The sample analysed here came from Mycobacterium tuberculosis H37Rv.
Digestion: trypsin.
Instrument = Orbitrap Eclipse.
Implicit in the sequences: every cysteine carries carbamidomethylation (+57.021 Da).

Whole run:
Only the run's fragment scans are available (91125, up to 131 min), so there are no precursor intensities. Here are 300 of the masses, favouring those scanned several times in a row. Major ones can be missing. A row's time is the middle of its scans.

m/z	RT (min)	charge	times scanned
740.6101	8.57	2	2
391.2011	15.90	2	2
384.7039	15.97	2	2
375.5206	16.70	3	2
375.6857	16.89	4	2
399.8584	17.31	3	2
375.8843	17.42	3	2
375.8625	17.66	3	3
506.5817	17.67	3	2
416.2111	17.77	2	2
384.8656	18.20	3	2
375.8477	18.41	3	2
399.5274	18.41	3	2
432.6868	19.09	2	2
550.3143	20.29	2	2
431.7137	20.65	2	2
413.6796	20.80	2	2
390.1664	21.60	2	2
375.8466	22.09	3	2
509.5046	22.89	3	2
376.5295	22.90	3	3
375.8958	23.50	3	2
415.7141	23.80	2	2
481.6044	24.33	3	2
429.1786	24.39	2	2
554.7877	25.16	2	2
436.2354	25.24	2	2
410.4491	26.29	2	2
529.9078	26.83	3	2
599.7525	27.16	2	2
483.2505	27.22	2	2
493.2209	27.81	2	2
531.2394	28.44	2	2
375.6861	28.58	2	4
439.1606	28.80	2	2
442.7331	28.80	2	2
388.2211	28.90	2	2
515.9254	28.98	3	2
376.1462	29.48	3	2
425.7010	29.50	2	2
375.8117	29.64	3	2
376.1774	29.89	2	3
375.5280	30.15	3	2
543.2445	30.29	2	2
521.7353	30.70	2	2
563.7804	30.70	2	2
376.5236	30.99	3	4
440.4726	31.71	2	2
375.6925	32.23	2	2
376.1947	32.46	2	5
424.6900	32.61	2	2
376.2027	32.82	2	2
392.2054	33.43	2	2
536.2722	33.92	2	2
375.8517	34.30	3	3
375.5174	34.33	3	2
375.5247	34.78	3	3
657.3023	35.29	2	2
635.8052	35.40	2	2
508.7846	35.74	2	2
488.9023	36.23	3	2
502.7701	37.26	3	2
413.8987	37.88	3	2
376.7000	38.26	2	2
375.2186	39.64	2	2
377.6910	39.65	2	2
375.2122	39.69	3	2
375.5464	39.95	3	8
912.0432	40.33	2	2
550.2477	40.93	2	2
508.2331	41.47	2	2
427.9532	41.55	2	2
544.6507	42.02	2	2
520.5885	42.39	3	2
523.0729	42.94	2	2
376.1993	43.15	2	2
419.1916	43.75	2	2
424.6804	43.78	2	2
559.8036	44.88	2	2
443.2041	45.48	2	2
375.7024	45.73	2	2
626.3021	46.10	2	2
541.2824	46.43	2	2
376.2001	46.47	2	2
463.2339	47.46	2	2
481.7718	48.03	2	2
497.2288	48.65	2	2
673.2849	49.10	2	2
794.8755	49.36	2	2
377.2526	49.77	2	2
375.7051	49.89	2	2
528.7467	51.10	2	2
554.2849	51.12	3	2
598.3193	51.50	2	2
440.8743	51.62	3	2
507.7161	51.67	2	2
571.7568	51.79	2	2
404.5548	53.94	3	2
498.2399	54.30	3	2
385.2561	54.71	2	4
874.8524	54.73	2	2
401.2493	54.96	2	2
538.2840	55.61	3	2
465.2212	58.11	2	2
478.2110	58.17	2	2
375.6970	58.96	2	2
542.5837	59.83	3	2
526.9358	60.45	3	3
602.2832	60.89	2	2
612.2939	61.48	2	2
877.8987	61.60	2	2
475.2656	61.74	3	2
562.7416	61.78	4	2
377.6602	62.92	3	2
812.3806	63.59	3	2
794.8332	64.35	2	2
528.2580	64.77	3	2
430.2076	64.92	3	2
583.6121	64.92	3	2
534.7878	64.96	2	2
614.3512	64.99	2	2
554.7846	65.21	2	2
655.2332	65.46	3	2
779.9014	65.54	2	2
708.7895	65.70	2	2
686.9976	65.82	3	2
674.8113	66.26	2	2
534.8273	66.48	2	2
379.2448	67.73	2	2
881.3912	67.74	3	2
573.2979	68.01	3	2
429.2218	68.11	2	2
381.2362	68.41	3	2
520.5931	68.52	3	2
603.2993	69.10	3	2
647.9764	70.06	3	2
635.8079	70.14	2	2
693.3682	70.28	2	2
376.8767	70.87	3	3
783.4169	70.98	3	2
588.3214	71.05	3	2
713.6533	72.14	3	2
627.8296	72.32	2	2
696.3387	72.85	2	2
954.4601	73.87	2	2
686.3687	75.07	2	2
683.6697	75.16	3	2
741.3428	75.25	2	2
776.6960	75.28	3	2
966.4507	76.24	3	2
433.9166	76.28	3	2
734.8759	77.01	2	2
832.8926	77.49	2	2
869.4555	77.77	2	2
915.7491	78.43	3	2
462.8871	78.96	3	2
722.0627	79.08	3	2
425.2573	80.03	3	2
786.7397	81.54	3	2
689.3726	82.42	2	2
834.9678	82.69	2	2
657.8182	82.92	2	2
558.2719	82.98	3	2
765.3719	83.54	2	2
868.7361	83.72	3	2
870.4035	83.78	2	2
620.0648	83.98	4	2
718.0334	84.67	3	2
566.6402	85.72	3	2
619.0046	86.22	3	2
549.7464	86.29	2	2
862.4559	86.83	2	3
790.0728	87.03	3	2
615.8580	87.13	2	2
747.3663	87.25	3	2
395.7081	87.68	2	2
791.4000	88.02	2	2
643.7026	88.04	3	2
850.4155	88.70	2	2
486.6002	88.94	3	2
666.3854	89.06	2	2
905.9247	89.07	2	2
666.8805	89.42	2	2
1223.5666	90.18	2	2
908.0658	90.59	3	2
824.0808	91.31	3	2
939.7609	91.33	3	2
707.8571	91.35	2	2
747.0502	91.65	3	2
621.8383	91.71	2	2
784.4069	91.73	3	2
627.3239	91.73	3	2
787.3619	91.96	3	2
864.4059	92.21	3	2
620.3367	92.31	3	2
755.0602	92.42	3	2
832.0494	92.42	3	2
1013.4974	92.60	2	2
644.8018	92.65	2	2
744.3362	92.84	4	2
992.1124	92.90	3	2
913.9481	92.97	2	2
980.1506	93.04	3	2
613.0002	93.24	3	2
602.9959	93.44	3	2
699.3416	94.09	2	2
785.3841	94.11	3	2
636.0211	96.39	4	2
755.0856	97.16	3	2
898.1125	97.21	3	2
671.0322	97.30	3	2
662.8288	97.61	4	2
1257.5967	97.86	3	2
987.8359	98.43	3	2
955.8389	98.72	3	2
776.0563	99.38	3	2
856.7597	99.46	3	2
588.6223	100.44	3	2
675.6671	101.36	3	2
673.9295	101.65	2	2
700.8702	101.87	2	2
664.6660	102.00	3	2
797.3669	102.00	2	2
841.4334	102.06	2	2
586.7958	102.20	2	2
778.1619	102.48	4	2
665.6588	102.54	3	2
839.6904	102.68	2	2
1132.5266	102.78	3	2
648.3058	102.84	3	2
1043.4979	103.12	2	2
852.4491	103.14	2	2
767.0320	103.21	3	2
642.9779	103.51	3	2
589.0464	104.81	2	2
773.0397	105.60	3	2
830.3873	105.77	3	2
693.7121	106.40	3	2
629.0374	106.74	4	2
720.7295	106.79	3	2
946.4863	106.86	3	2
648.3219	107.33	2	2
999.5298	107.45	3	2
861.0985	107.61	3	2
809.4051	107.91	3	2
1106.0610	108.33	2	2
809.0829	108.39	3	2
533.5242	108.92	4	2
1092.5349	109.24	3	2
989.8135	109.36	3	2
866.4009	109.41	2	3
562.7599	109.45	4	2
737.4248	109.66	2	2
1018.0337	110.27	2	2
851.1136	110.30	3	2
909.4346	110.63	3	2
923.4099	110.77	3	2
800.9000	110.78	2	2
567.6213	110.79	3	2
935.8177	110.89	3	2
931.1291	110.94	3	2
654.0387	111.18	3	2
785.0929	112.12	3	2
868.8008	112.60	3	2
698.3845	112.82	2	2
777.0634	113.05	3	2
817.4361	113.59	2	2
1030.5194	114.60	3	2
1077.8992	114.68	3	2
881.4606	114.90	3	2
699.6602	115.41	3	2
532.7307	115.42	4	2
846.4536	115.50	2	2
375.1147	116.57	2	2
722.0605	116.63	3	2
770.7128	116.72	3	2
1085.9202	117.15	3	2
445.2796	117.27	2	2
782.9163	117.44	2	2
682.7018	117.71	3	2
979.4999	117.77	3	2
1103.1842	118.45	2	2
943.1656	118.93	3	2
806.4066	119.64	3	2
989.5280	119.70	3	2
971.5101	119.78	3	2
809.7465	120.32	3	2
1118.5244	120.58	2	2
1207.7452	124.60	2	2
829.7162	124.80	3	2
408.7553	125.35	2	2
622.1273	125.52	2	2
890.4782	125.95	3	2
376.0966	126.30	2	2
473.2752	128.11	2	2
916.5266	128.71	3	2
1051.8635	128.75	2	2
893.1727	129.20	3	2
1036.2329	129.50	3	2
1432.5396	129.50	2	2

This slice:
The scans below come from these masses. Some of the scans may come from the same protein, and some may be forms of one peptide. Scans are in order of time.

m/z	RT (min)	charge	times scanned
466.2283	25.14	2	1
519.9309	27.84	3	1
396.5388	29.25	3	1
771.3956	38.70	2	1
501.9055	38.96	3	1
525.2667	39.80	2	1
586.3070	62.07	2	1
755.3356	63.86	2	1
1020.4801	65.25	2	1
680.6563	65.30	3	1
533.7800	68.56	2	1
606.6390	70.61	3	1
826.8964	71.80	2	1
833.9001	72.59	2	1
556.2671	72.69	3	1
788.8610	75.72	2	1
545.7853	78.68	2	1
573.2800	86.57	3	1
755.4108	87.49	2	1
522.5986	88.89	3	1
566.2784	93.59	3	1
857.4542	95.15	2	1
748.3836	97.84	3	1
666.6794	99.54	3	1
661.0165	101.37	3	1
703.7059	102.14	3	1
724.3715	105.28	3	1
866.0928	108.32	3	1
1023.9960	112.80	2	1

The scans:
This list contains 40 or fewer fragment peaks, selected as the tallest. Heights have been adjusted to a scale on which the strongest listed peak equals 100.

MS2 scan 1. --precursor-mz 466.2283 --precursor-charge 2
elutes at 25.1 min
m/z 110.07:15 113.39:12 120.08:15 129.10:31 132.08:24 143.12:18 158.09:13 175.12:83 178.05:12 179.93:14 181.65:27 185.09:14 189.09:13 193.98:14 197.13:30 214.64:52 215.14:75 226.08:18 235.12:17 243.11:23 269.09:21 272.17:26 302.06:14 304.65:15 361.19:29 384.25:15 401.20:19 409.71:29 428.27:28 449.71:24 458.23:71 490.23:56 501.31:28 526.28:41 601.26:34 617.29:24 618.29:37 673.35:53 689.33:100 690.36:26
Candidate: ELAQEADR (near certain)
Protein: DNA repair protein RecN (recN, P9WHI7)
Fragment ions: y1-17 at 158.09, y1 at 175.12, a2 at 215.14, y3 at 361.19, y4 at 490.23, y5-17 at 601.26, y5 at 618.29, y6 at 689.33

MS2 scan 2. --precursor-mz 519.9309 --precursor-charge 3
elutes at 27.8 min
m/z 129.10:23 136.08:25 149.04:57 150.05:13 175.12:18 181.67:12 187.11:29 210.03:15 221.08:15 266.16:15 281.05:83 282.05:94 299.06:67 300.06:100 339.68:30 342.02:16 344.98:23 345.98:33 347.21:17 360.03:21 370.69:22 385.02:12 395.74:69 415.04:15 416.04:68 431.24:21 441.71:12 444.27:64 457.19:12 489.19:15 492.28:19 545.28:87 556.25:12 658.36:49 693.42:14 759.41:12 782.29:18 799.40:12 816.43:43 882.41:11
Candidate: KHSEIM[Oxidation]GTINQQR (near certain)
Protein: Cell wall synthesis protein Wag31 (wag31, P9WMU1)
Fragment ions: y1 at 175.12, b2 at 266.16, y3 at 431.24, b8-18^2 at 441.71, y4 at 545.28, y5 at 658.36, y6 at 759.41, y7-17 at 799.40, y7 at 816.43, b8-18 at 882.41

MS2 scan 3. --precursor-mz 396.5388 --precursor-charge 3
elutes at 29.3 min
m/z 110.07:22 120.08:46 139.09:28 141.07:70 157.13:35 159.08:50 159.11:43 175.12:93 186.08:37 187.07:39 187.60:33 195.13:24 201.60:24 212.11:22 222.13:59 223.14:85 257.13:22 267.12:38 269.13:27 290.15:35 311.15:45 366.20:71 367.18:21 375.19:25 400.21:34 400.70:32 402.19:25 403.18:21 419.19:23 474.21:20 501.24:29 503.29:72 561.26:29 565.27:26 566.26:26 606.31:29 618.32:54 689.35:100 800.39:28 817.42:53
Candidate: ADALQADAERK (near certain)
Protein: Cell wall synthesis protein Wag31 (wag31, P9WMU1)
Fragment ions: a2 at 159.08, b2 at 187.07, y7-18^2 at 400.21, y7-17^2 at 400.70, y4 at 503.29, y5 at 618.32, y6 at 689.35, y7-17 at 800.39, y7 at 817.42

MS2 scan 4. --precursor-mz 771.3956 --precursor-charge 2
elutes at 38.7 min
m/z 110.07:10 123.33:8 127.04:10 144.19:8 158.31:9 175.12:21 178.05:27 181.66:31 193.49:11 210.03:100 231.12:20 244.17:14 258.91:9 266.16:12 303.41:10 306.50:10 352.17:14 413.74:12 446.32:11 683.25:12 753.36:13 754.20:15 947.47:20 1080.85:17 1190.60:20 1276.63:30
Candidate: KHSEIMGTINQQR (very likely)
Protein: Cell wall synthesis protein Wag31 (wag31, P9WMU1)
Fragment ions: imm(H) at 110.07, y1 at 175.12, b2 at 266.16, y8 at 947.47, y11 at 1276.63

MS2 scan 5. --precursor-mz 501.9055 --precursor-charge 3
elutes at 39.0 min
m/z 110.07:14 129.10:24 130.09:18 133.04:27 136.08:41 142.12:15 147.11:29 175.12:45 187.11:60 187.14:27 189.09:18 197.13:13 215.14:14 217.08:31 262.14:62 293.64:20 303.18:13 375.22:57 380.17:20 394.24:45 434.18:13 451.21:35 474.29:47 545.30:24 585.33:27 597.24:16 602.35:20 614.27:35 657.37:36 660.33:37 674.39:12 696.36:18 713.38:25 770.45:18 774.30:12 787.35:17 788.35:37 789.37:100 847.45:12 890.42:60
Candidate: NQHAYCQQVLDK (near certain)
Protein: Methoxy mycolic acid synthase MmaA3 (mmaA3, P0CH91)
Fragment ions: imm(H) at 110.07, y1-18 at 129.10, y1-17 at 130.09, imm(C(cam)) at 133.04, imm(Y) at 136.08, y1 at 147.11, y2 at 262.14, y3 at 375.22, b3 at 380.17, b4-17 at 434.18, b4 at 451.21, y4 at 474.29, y5-17 at 585.33, b5-17 at 597.24, y5 at 602.35, b5 at 614.27, y6-17 at 713.38, b6 at 774.30

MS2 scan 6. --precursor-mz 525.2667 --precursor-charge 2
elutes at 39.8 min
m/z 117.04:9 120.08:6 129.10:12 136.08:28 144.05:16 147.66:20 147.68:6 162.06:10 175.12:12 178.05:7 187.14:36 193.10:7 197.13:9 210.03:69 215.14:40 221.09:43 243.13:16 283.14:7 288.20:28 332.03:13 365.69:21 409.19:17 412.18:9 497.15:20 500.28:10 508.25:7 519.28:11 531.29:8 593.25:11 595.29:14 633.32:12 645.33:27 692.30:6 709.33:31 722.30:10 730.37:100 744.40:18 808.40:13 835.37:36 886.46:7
Candidate: YGVPNAETAK (near certain)
Protein: ESX-1 secretion system ATPase EccB1 (eccB1, P9WNR7)
Fragment ions: y1-18 at 129.10, imm(Y) at 136.08, a2 at 193.10, b2 at 221.09, internal PNA at 283.14, y7^2 at 365.69, internal PNAE at 412.18, y5 at 519.28, y6 at 633.32, y7 at 730.37, y9 at 886.46
Likely also present: ELVNSVSM[Oxidation]R (2+, m/z 525.77): y1 at 175.12, b2 at 243.13, y3 at 409.19, y4 at 508.25, y5 at 595.29, y6 at 709.33, y7 at 808.40

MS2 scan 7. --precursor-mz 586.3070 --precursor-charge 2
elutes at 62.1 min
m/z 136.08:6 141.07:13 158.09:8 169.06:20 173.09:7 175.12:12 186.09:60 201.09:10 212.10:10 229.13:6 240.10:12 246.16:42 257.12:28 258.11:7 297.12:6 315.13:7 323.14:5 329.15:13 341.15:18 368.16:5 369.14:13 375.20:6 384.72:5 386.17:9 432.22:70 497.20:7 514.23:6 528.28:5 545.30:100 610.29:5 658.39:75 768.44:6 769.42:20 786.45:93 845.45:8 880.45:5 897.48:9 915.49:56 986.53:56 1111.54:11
Candidate: ANAEQILGEAR (near certain)
Protein: Cell wall synthesis protein Wag31 (wag31, P9WMU1)
Fragment ions: a2 at 158.09, b2-17 at 169.06, internal AE-28 at 173.09, y1 at 175.12, b2 at 186.09, internal AE at 201.09, a3 at 229.13, b3-17 at 240.10, y2 at 246.16, b3 at 257.12, internal EQ at 258.11, internal NAE-18 at 297.12, internal NAE at 315.13, internal AEQ at 329.15, b4-18 at 368.16, b4-17 at 369.14, y3 at 375.20, y7-18^2 at 384.72, b4 at 386.17, y4 at 432.22, b5-17 at 497.20, b5 at 514.23, y5-17 at 528.28, y5 at 545.30, b6-17 at 610.29, y6 at 658.39, y7-18 at 768.44, y7-17 at 769.42, y7 at 786.45, y8-18 at 897.48, y8 at 915.49, y9 at 986.53

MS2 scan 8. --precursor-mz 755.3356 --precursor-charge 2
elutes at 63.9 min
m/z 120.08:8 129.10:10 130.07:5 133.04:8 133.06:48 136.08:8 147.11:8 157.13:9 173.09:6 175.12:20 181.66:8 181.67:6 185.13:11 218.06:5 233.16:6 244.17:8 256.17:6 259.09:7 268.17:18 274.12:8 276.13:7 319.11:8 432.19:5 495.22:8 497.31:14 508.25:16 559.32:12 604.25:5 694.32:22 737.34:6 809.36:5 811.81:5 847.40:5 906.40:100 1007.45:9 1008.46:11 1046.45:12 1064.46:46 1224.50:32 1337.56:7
Candidate: ATLCGTPDADAFDR (near certain)
Protein: DNA repair protein RecN (recN, P9WHI7)
Fragment ions: imm(F) at 120.08, imm(C(cam)) at 133.04, b2 at 173.09, y1 at 175.12, internal CG at 218.06, b3-18 at 268.17, internal LC at 274.12, internal CGT at 319.11, internal TLCG at 432.19, y9-18^2 at 495.22, y4 at 508.25, y6 at 694.32, y7 at 809.36, y8 at 906.40, y9 at 1007.45, y10-18 at 1046.45, y10 at 1064.46, y11 at 1224.50, y12 at 1337.56

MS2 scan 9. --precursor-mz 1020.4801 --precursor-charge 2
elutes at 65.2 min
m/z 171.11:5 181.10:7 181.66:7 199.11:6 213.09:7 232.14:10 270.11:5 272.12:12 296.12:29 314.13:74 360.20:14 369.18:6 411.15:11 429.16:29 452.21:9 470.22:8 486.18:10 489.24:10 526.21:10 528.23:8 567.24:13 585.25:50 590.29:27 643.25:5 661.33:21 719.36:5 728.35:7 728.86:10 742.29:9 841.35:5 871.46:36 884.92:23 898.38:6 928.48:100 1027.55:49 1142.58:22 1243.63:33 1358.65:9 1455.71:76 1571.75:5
Candidate: VGDPTDPDTDVGPLATEQGR (near certain)
Protein: Succinate-semialdehyde dehydrogenase [NADP(+)] 1 (gabD1, P9WNX9)
Fragment ions: internal PT-28 at 171.11, internal PT-18 at 181.10, internal PT at 199.11, internal DP at 213.09, y2 at 232.14, internal GDP at 270.11, b3 at 272.12, internal DPT-18 at 296.12, internal DPT at 314.13, y3 at 360.20, b4 at 369.18, internal DPTD at 429.16, b5-18 at 452.21, b5 at 470.22, y4 at 489.24, internal PTDPD at 526.21, internal PDTDV at 528.23, b6-18 at 567.24, b6 at 585.25, y5 at 590.29, y6 at 661.33, y14-18^2 at 719.36, y14^2 at 728.35, y14^2+i at 728.86, y8 at 871.46, y17^2 at 884.92, b9 at 898.38, y9 at 928.48, y10 at 1027.55, y11 at 1142.58, y12 at 1243.63, y13 at 1358.65, y14 at 1455.71

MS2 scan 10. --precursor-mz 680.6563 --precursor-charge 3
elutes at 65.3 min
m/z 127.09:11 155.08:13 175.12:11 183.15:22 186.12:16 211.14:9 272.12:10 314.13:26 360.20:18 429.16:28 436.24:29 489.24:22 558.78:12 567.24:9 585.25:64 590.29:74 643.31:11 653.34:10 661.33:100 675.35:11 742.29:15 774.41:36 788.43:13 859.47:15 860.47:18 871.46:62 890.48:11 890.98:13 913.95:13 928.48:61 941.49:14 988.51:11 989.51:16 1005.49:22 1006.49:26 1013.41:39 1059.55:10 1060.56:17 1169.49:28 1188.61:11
The same neutral mass as scan 9, in a different charge state and at about the same time. The peaks in common include that scan's b3, b6, y3, y4, y5, y6, y8 and y9.
Candidate: VGDPTDPDTDVGPLATEQGR (near certain)
Protein: Succinate-semialdehyde dehydrogenase [NADP(+)] 1 (gabD1, P9WNX9)
Fragment ions: internal GP-28 at 127.09, internal GP at 155.08, y1 at 175.12, internal PL-28 at 183.15, internal PL at 211.14, b3 at 272.12, internal DPT at 314.13, y3 at 360.20, internal DPTD at 429.16, y8^2 at 436.24, y4 at 489.24, b6-18 at 567.24, b6 at 585.25, y5 at 590.29, y6 at 661.33, y7 at 774.41, y8 at 871.46, y9 at 928.48, b10 at 1013.41, b12 at 1169.49

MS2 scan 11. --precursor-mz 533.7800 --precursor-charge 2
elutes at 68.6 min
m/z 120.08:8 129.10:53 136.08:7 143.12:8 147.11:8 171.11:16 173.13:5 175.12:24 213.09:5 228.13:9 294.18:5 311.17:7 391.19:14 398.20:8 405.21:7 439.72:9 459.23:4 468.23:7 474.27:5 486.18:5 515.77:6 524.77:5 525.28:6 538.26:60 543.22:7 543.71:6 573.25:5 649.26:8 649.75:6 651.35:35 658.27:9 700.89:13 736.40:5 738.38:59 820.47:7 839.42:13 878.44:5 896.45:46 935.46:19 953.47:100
Candidate: LGGTSLFTDR (near certain)
Protein: ESX-1 secretion system ATPase EccB1 (eccB1, P9WNR7)
Fragment ions: imm(F) at 120.08, a2 at 143.12, b2 at 171.11, y1 at 175.12, b3 at 228.13, b4-18 at 311.17, y3 at 391.19, b5-18 at 398.20, y8-18^2 at 439.72, y9-18^2 at 468.23, prec-18^2 at 524.77, prec-18^2+i at 525.28, y4 at 538.26, y5 at 651.35, y6 at 738.38, y7 at 839.42, y8-18 at 878.44, y8 at 896.45, y9-18 at 935.46, y9 at 953.47

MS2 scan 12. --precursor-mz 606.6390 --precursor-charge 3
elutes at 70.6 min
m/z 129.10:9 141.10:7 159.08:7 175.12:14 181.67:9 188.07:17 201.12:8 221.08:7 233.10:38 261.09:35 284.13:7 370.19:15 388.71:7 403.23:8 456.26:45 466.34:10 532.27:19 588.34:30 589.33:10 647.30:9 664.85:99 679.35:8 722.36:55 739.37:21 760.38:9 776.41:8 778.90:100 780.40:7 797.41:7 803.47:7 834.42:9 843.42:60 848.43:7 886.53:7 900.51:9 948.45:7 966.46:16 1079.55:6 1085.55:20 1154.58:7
Candidate: DAALLEHDTLPADPSPR (very likely)
Protein: ESX-1 secretion system ATPase EccB1 (eccB1, P9WNR7)
Fragment ions: a2 at 159.08, y1 at 175.12, internal PAD at 284.13, y7^2 at 370.19, y4 at 456.26, y7 at 739.37, y16-17^2 at 843.42, b9-18 at 948.45, b9 at 966.46, b10 at 1079.55
Likely also present: MEIDSRPVEIDEVER (3+, m/z 606.30): b2 at 261.09, y3 at 403.23, y4 at 532.27, y5 at 647.30, y6 at 760.38, y9 at 1085.55

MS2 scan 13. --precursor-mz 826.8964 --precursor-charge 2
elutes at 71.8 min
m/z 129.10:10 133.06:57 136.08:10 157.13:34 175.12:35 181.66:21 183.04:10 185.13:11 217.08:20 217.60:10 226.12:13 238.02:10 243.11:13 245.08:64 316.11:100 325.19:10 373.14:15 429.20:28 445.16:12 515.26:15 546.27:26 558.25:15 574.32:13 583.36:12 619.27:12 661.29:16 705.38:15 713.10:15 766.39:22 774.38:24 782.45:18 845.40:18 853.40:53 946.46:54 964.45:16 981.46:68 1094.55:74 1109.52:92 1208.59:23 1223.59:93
Candidate: DEAIEIQSAEVYER with an M+1 precursor (near certain)
Protein: Methoxy mycolic acid synthase MmaA3 (mmaA3, P0CH91)
Fragment ions: imm(Y) at 136.08, internal AI-28 at 157.13, y1 at 175.12, internal AI at 185.13, a2 at 217.08, b2 at 245.08, b3 at 316.11, b4 at 429.20, b5 at 558.25, y7 at 853.40, y8 at 981.46, y9 at 1094.55, y10 at 1223.59

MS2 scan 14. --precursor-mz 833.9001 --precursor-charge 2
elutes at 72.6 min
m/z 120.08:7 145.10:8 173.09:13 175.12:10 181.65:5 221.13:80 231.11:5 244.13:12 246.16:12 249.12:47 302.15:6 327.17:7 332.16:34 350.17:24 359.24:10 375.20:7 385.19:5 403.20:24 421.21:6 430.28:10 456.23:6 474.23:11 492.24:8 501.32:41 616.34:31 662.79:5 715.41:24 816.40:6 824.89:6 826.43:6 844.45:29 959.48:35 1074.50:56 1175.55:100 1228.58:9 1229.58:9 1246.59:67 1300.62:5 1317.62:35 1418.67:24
Candidate: TFTAATDDEVDAAIAR (near certain)
Protein: Succinate-semialdehyde dehydrogenase [NADP(+)] 1 (gabD1, P9WNX9)
Fragment ions: imm(F) at 120.08, internal TA-28 at 145.10, internal TA at 173.09, y1 at 175.12, a2 at 221.13, b2-18 at 231.11, internal TAA at 244.13, y2 at 246.16, b2 at 249.12, b3-18 at 332.16, b3 at 350.17, y3 at 359.24, b4-18 at 403.20, b4 at 421.21, y4 at 430.28, b5-18 at 474.23, b5 at 492.24, y5 at 501.32, y6 at 616.34, y7 at 715.41, prec-18^2 at 824.89, y8-18 at 826.43, y8 at 844.45, y9 at 959.48, y10 at 1074.50, y11 at 1175.55, y12-18 at 1228.58, y12-18+i at 1229.58, y12 at 1246.59, y13-17 at 1300.62, y13 at 1317.62, y14 at 1418.67

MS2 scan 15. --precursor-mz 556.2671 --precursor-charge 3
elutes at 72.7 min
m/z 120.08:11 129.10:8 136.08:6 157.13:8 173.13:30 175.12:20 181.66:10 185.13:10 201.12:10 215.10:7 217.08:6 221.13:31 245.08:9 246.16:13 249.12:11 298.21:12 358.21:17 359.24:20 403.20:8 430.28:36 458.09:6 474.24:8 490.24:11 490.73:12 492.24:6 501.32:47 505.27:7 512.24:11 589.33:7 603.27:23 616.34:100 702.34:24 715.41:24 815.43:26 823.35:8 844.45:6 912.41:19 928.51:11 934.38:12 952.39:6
The same neutral mass as scan 14, in a different charge state and at about the same time. Recurring here: scan 14's y1, y2, y3, y4, y5, y6, y7 and y8.
Candidate: TFTAATDDEVDAAIAR (near certain)
Protein: Succinate-semialdehyde dehydrogenase [NADP(+)] 1 (gabD1, P9WNX9)
Fragment ions: imm(F) at 120.08, internal AI-28 at 157.13, y1 at 175.12, internal AI at 185.13, internal VD at 215.10, internal TD at 217.08, a2 at 221.13, internal DE at 245.08, y2 at 246.16, b2 at 249.12, y7^2 at 358.21, y3 at 359.24, b4-18 at 403.20, y4 at 430.28, b5-18 at 474.24, b5 at 492.24, y5 at 501.32, y6 at 616.34, y7 at 715.41, b8 at 823.35, y8 at 844.45, b9-18 at 934.38, b9 at 952.39

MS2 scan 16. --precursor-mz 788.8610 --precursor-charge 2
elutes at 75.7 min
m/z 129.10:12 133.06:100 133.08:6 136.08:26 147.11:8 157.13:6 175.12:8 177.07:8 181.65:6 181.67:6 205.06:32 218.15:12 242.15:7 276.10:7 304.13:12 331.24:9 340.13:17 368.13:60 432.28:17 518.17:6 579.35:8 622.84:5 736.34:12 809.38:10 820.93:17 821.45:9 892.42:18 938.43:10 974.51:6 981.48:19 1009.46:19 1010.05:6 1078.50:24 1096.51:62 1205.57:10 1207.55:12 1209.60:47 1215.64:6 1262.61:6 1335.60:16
Candidate: M[Oxidation]GYIDCNQFTLAK (near certain)
Protein: Methoxy mycolic acid synthase MmaA3 (mmaA3, P0CH91)
Fragment ions: y1-18 at 129.10, imm(Y) at 136.08, y1 at 147.11, a2 at 177.07, b2 at 205.06, y2 at 218.15, b3-64 at 304.13, y3 at 331.24, a3 at 340.13, b3 at 368.13, y4 at 432.28, internal DCNQ at 518.17, y5 at 579.35, y7 at 821.45, y8 at 981.48, y9-18 at 1078.50, y9 at 1096.51, y10 at 1209.60

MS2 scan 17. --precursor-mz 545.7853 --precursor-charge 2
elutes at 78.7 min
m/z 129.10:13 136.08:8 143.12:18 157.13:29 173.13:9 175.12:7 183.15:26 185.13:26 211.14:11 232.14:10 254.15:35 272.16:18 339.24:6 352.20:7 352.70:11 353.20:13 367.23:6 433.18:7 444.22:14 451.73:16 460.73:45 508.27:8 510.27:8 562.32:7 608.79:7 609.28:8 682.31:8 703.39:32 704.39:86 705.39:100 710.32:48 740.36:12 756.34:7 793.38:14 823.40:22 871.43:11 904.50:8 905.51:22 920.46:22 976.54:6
Candidate: GIPLTMEMAK (very likely)
Protein: Methoxy mycolic acid synthase MmaA3 (mmaA3, P0CH91)
Fragment ions: y1-18 at 129.10, a2 at 143.12, y8-18^2 at 451.73, y8^2 at 460.73, y9-18^2 at 508.27, y5 at 609.28, y6 at 710.32, y7 at 823.40, y8 at 920.46

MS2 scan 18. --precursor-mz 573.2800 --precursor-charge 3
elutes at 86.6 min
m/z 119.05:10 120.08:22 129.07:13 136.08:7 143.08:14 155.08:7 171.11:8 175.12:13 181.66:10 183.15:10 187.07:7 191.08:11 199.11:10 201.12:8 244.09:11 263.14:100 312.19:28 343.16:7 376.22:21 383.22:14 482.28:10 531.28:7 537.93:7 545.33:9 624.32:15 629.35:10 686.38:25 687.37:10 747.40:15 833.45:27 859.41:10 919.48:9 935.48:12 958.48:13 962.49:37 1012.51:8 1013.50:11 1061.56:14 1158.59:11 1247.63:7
Candidate: AGADGVDAVEFGFVAHR (near certain)
Protein: DNA repair protein RecN (recN, P9WHI7)
Fragment ions: imm(F) at 120.08, b2 at 129.07, y1 at 175.12, internal GAD at 244.09, internal ADGV at 343.16, y3 at 383.22, y4 at 482.28, y9^2 at 531.28, y11^2 at 624.32, y5 at 629.35, y6 at 686.38, y7 at 833.45, y8 at 962.49, y9 at 1061.56, y11 at 1247.63

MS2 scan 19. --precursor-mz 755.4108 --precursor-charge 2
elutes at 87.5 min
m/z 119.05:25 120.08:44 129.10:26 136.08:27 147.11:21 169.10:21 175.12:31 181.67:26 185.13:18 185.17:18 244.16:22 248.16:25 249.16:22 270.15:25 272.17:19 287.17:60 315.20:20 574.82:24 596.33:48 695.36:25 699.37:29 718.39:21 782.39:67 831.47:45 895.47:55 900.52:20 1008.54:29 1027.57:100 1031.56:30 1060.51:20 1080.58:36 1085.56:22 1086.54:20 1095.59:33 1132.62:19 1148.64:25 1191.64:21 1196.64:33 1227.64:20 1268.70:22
Candidate: LPTIETIEEHVTK (very likely)
Protein: Methoxy mycolic acid synthase MmaA3 (mmaA3, P0CH91)
Fragment ions: y1-18 at 129.10, y1 at 147.11, y2 at 248.16, b9-18 at 1008.54, y9 at 1085.56

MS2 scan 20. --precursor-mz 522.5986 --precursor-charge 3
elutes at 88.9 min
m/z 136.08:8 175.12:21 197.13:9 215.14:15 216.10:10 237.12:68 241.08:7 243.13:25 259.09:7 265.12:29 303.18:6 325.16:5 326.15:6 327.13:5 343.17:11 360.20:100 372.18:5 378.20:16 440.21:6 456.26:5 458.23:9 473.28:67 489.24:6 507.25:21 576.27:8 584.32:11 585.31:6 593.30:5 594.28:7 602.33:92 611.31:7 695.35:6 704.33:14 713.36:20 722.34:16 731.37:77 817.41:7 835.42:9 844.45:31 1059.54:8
Candidate: TYLESQLEELGQR (near certain)
Protein: Cell wall synthesis protein Wag31 (wag31, P9WMU1)
Fragment ions: imm(Y) at 136.08, y1 at 175.12, internal LE-28 at 215.14, internal SQ at 216.10, a2 at 237.12, internal EE-18 at 241.08, internal LE at 243.13, internal EE at 259.09, b2 at 265.12, y2 at 303.18, y3-17 at 343.17, y3 at 360.20, internal LEE at 372.18, b3 at 378.20, y4-17 at 456.26, internal LESQ at 458.23, y4 at 473.28, b4-18 at 489.24, b4 at 507.25, b5-18 at 576.27, y5-18 at 584.32, b5 at 594.28, y5 at 602.33, b6-18 at 704.33, y6-18 at 713.36, b6 at 722.34, y6 at 731.37, b7-18 at 817.41, b7 at 835.42, y7 at 844.45, y9 at 1059.54

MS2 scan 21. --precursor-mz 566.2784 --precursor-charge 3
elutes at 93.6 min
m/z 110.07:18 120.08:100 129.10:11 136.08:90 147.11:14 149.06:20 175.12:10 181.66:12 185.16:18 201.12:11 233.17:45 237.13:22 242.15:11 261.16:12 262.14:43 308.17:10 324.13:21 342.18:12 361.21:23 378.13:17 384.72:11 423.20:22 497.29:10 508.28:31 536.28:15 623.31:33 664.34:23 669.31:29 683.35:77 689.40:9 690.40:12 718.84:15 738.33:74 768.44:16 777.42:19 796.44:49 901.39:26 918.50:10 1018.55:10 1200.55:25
Candidate: FIVHADIYDDFVDK (near certain)
Protein: Succinate-semialdehyde dehydrogenase [NADP(+)] 1 (gabD1, P9WNX9)
Fragment ions: imm(H) at 110.07, imm(F) at 120.08, y1-18 at 129.10, imm(Y) at 136.08, y1 at 147.11, a2 at 233.17, internal VH at 237.13, b2 at 261.16, y2 at 262.14, internal VHA at 308.17, internal HAD at 324.13, b6^2 at 342.18, y3 at 361.21, internal DDF at 378.13, internal VHAD at 423.20, b4 at 497.29, y4 at 508.28, y5 at 623.31, y11^2 at 669.31, b6 at 683.35, y12^2 at 718.84, y6 at 738.33, a7 at 768.44, b7 at 796.44, y7 at 901.39, y10 at 1200.55

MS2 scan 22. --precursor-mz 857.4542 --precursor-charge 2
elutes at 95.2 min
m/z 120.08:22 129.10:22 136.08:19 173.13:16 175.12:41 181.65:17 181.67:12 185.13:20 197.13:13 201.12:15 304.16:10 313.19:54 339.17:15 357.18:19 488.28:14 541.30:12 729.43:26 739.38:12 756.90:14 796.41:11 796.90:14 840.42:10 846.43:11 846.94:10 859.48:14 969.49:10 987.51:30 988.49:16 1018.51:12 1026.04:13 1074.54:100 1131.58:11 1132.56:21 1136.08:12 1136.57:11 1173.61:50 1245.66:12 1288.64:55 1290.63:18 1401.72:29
Candidate: LAQLDVSEEGLAALER (near certain)
Protein: DNA repair protein RecN (recN, P9WHI7)
Fragment ions: y1 at 175.12, b2 at 185.13, y2 at 304.16, b3 at 313.19, internal QLD at 357.18, y4 at 488.28, b5 at 541.30, y7 at 729.43, y9 at 987.51, y10 at 1074.54, y11 at 1173.61, y12 at 1288.64, y13 at 1401.72

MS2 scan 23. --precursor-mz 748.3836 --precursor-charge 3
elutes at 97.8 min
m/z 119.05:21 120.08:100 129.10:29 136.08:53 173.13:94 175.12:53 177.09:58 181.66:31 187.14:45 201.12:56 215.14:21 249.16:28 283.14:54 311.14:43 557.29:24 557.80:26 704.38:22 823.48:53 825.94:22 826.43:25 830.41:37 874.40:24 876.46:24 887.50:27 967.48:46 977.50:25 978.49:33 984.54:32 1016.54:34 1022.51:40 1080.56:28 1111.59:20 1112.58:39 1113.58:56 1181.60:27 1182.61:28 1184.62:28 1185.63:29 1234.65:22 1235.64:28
Candidate: SLSGFTNELLTLHGQNDQLR (near certain)
Protein: DNA repair protein RecN (recN, P9WHI7)
Fragment ions: imm(F) at 120.08, a2 at 173.13, y1 at 175.12, b2 at 201.12, y12^2 at 704.38, y14^2 at 825.94, y7 at 830.41, y15^2 at 876.46, y8 at 967.48, b18^2 at 978.49, y9 at 1080.56, y10 at 1181.60, y10+i at 1182.61

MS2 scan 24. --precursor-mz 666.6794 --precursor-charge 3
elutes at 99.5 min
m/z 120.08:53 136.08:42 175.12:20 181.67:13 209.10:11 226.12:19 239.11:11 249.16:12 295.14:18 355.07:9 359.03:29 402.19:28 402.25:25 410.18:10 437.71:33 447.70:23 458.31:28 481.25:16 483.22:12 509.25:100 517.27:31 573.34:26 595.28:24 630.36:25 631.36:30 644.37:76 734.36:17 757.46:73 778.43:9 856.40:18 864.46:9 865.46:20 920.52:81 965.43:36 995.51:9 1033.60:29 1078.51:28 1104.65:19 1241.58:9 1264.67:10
Candidate: HASNVPQCALYLADVIAR (near certain)
Protein: Succinate-semialdehyde dehydrogenase [NADP(+)] 1 (gabD1, P9WNX9)
Fragment ions: imm(Y) at 136.08, y1 at 175.12, b2 at 209.10, internal PQ at 226.12, b6-17^2 at 295.14, b4 at 410.18, b8^2 at 447.70, y4 at 458.31, a5 at 481.25, b9^2 at 483.22, b5 at 509.25, y5 at 573.34, y6 at 644.37, b7 at 734.36, y7 at 757.46, y8 at 920.52, b9 at 965.43, y9 at 1033.60, b10 at 1078.51, y10 at 1104.65, b11 at 1241.58, y11 at 1264.67

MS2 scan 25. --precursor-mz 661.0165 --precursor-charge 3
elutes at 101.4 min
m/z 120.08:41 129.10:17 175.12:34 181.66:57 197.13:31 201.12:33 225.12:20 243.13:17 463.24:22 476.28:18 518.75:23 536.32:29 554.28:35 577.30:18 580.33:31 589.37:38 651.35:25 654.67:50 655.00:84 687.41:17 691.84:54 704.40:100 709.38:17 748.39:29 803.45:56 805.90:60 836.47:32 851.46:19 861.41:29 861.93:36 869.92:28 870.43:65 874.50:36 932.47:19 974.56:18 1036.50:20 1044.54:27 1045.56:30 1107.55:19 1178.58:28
Candidate: TGELAHELGQAAVDLSTIR (very likely)
Protein: DNA repair protein RecN (recN, P9WHI7)
Fragment ions: y1 at 175.12, y4 at 476.28, b10^2 at 518.75, b11^2 at 554.28, y5 at 589.37, prec-18^3 at 655.00, y6 at 704.40, y7 at 803.45, y8 at 874.50, b10 at 1036.50, b11 at 1107.55, b12 at 1178.58

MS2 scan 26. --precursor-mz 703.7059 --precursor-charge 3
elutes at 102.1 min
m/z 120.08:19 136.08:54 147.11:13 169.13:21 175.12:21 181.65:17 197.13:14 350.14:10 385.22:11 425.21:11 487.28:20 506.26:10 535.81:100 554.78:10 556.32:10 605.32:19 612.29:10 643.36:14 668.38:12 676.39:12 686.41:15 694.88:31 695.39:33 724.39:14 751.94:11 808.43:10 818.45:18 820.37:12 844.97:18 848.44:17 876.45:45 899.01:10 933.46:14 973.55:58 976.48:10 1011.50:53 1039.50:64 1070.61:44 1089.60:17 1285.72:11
Candidate: LDRPGW[Trp->Kynurenin]FYPPTVITDISK (long shot)
Protein: Succinate-semialdehyde dehydrogenase [NADP(+)] 1 (gabD1, P9WNX9), if the peptide is right
Fragment ions: imm(F) at 120.08, imm(Y) at 136.08, y1 at 147.11, b3 at 385.22, y9^2 at 487.28, y10^2 at 535.81, y6 at 676.39, a7 at 848.44, b7 at 876.45, y9 at 973.55, a8 at 1011.50, b8 at 1039.50, y10 at 1070.61

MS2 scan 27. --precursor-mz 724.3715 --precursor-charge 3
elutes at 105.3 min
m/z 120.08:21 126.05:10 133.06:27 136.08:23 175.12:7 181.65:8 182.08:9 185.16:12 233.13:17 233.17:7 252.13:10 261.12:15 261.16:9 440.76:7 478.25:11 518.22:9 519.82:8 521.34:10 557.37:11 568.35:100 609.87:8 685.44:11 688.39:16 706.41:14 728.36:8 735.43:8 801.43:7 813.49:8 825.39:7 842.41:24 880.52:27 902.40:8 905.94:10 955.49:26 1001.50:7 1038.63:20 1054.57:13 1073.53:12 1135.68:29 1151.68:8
Candidate: FIVHADIYDDFVDKFVAR with an M+1 precursor (toss-up)
Protein: Succinate-semialdehyde dehydrogenase [NADP(+)] 1 (gabD1, P9WNX9), if the peptide is right
Fragment ions: imm(F) at 120.08, imm(Y) at 136.08, y1 at 175.12, a2 at 233.17, b2 at 261.16, y6 at 735.43, y15^2 at 905.94, y16^2 at 955.49

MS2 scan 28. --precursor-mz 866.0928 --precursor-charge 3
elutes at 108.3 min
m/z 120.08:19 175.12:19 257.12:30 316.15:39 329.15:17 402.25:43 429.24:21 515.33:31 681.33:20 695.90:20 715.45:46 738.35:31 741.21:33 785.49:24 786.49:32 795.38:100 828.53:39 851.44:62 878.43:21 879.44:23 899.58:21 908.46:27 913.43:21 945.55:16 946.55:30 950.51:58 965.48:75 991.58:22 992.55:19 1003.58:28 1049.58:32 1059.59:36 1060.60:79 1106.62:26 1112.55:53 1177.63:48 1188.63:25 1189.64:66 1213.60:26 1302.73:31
Candidate: AANIDEAVEIANATTFGLGSNAW[Trp->Kynurenin]TR (long shot)
Protein: Succinate-semialdehyde dehydrogenase [NADP(+)] 1 (gabD1, P9WNX9), if the peptide is right
Fragment ions: imm(F) at 120.08, y1 at 175.12, b3 at 257.12, y6 at 738.35, y7 at 795.38, y8 at 908.46, b9 at 913.43, y9 at 965.48, y10 at 1112.55, y11 at 1213.60

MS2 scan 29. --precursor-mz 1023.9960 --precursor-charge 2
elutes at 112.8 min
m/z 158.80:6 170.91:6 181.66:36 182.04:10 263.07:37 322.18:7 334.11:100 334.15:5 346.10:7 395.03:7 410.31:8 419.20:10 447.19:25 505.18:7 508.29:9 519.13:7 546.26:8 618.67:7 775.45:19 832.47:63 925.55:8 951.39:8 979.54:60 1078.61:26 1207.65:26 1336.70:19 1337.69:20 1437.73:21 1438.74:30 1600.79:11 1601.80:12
Candidate: DM[Oxidation]ALYTEEVFGPVASVFR (near certain)
Protein: Succinate-semialdehyde dehydrogenase [NADP(+)] 1 (gabD1, P9WNX9)
Fragment ions: b2 at 263.07, y2 at 322.18, b3 at 334.11, a4 at 419.20, b4 at 447.19, y4 at 508.29, b5-64 at 546.26, y7 at 775.45, y8 at 832.47, b8-18 at 951.39, y9 at 979.54, y10 at 1078.61, y11 at 1207.65, y12 at 1336.70, y13 at 1437.73, y14 at 1600.79, y14+i at 1601.80

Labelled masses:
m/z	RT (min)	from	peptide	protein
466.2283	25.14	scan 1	ELAQEADR	recN
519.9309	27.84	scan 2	KHSEIM[Oxidation]GTINQQR	wag31
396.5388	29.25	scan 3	ADALQADAERK	wag31
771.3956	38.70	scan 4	KHSEIMGTINQQR	wag31
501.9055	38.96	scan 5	NQHAYCQQVLDK	mmaA3
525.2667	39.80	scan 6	YGVPNAETAK	eccB1
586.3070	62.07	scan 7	ANAEQILGEAR	wag31
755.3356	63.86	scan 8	ATLCGTPDADAFDR	recN
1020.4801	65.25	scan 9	VGDPTDPDTDVGPLATEQGR	gabD1
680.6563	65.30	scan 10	VGDPTDPDTDVGPLATEQGR	gabD1
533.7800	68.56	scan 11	LGGTSLFTDR	eccB1
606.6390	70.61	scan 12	DAALLEHDTLPADPSPR	eccB1
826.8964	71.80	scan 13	DEAIEIQSAEVYER with an M+1 precursor	mmaA3
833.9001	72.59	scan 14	TFTAATDDEVDAAIAR	gabD1
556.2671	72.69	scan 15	TFTAATDDEVDAAIAR	gabD1
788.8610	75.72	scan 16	M[Oxidation]GYIDCNQFTLAK	mmaA3
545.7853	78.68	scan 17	GIPLTMEMAK	mmaA3
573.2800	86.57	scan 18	AGADGVDAVEFGFVAHR	recN
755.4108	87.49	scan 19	LPTIETIEEHVTK	mmaA3
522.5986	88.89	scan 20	TYLESQLEELGQR	wag31
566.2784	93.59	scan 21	FIVHADIYDDFVDK	gabD1
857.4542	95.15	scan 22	LAQLDVSEEGLAALER	recN
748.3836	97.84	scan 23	SLSGFTNELLTLHGQNDQLR	recN
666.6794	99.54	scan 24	HASNVPQCALYLADVIAR	gabD1
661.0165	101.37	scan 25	TGELAHELGQAAVDLSTIR	recN
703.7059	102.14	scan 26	LDRPGW[Trp->Kynurenin]FYPPTVITDISK (only a guess)	gabD1, if the peptide is right
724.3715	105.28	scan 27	FIVHADIYDDFVDKFVAR with an M+1 precursor (uncertain)	gabD1, if the peptide is right
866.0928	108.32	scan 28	AANIDEAVEIANATTFGLGSNAW[Trp->Kynurenin]TR (only a guess)	gabD1, if the peptide is right
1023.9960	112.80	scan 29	DM[Oxidation]ALYTEEVFGPVASVFR	gabD1

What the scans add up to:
- Scans 1, 8, 18, 22, 23 and 25: 6 peptides of DNA repair protein RecN (recN, P9WHI7). These scans cover residues 123-142, 189-196, 239-252, 343-358, 360-378 and 430-446 of its 587 residues.
- Scans 2, 3, 4, 7 and 20: 4 peptides of Cell wall synthesis protein Wag31 (wag31, P9WMU1). These scans cover residues 134-144, 180-202 and 225-237 of its 260 residues.
- Scans 5, 13, 16, 17 and 19: 5 peptides of Methoxy mycolic acid synthase MmaA3 (mmaA3, P0CH91). These scans cover residues 104-115, 187-196, 211-223, 254-267 and 281-293 of its 293 residues.
- Scans 6, 11 and 12: 3 peptides of ESX-1 secretion system ATPase EccB1 (eccB1, P9WNR7). These scans cover residues 70-79, 418-427 and 454-470 of its 480 residues.
- Scans 9, 10, 14, 15, 21, 24 and 29: 5 peptides of Succinate-semialdehyde dehydrogenase [NADP(+)] 1 (gabD1, P9WNX9). These scans cover residues 16-31, 158-175, 271-284, 294-313 and 355-372 of its 457 residues. Scans 26, 27 and 28 may belong here too.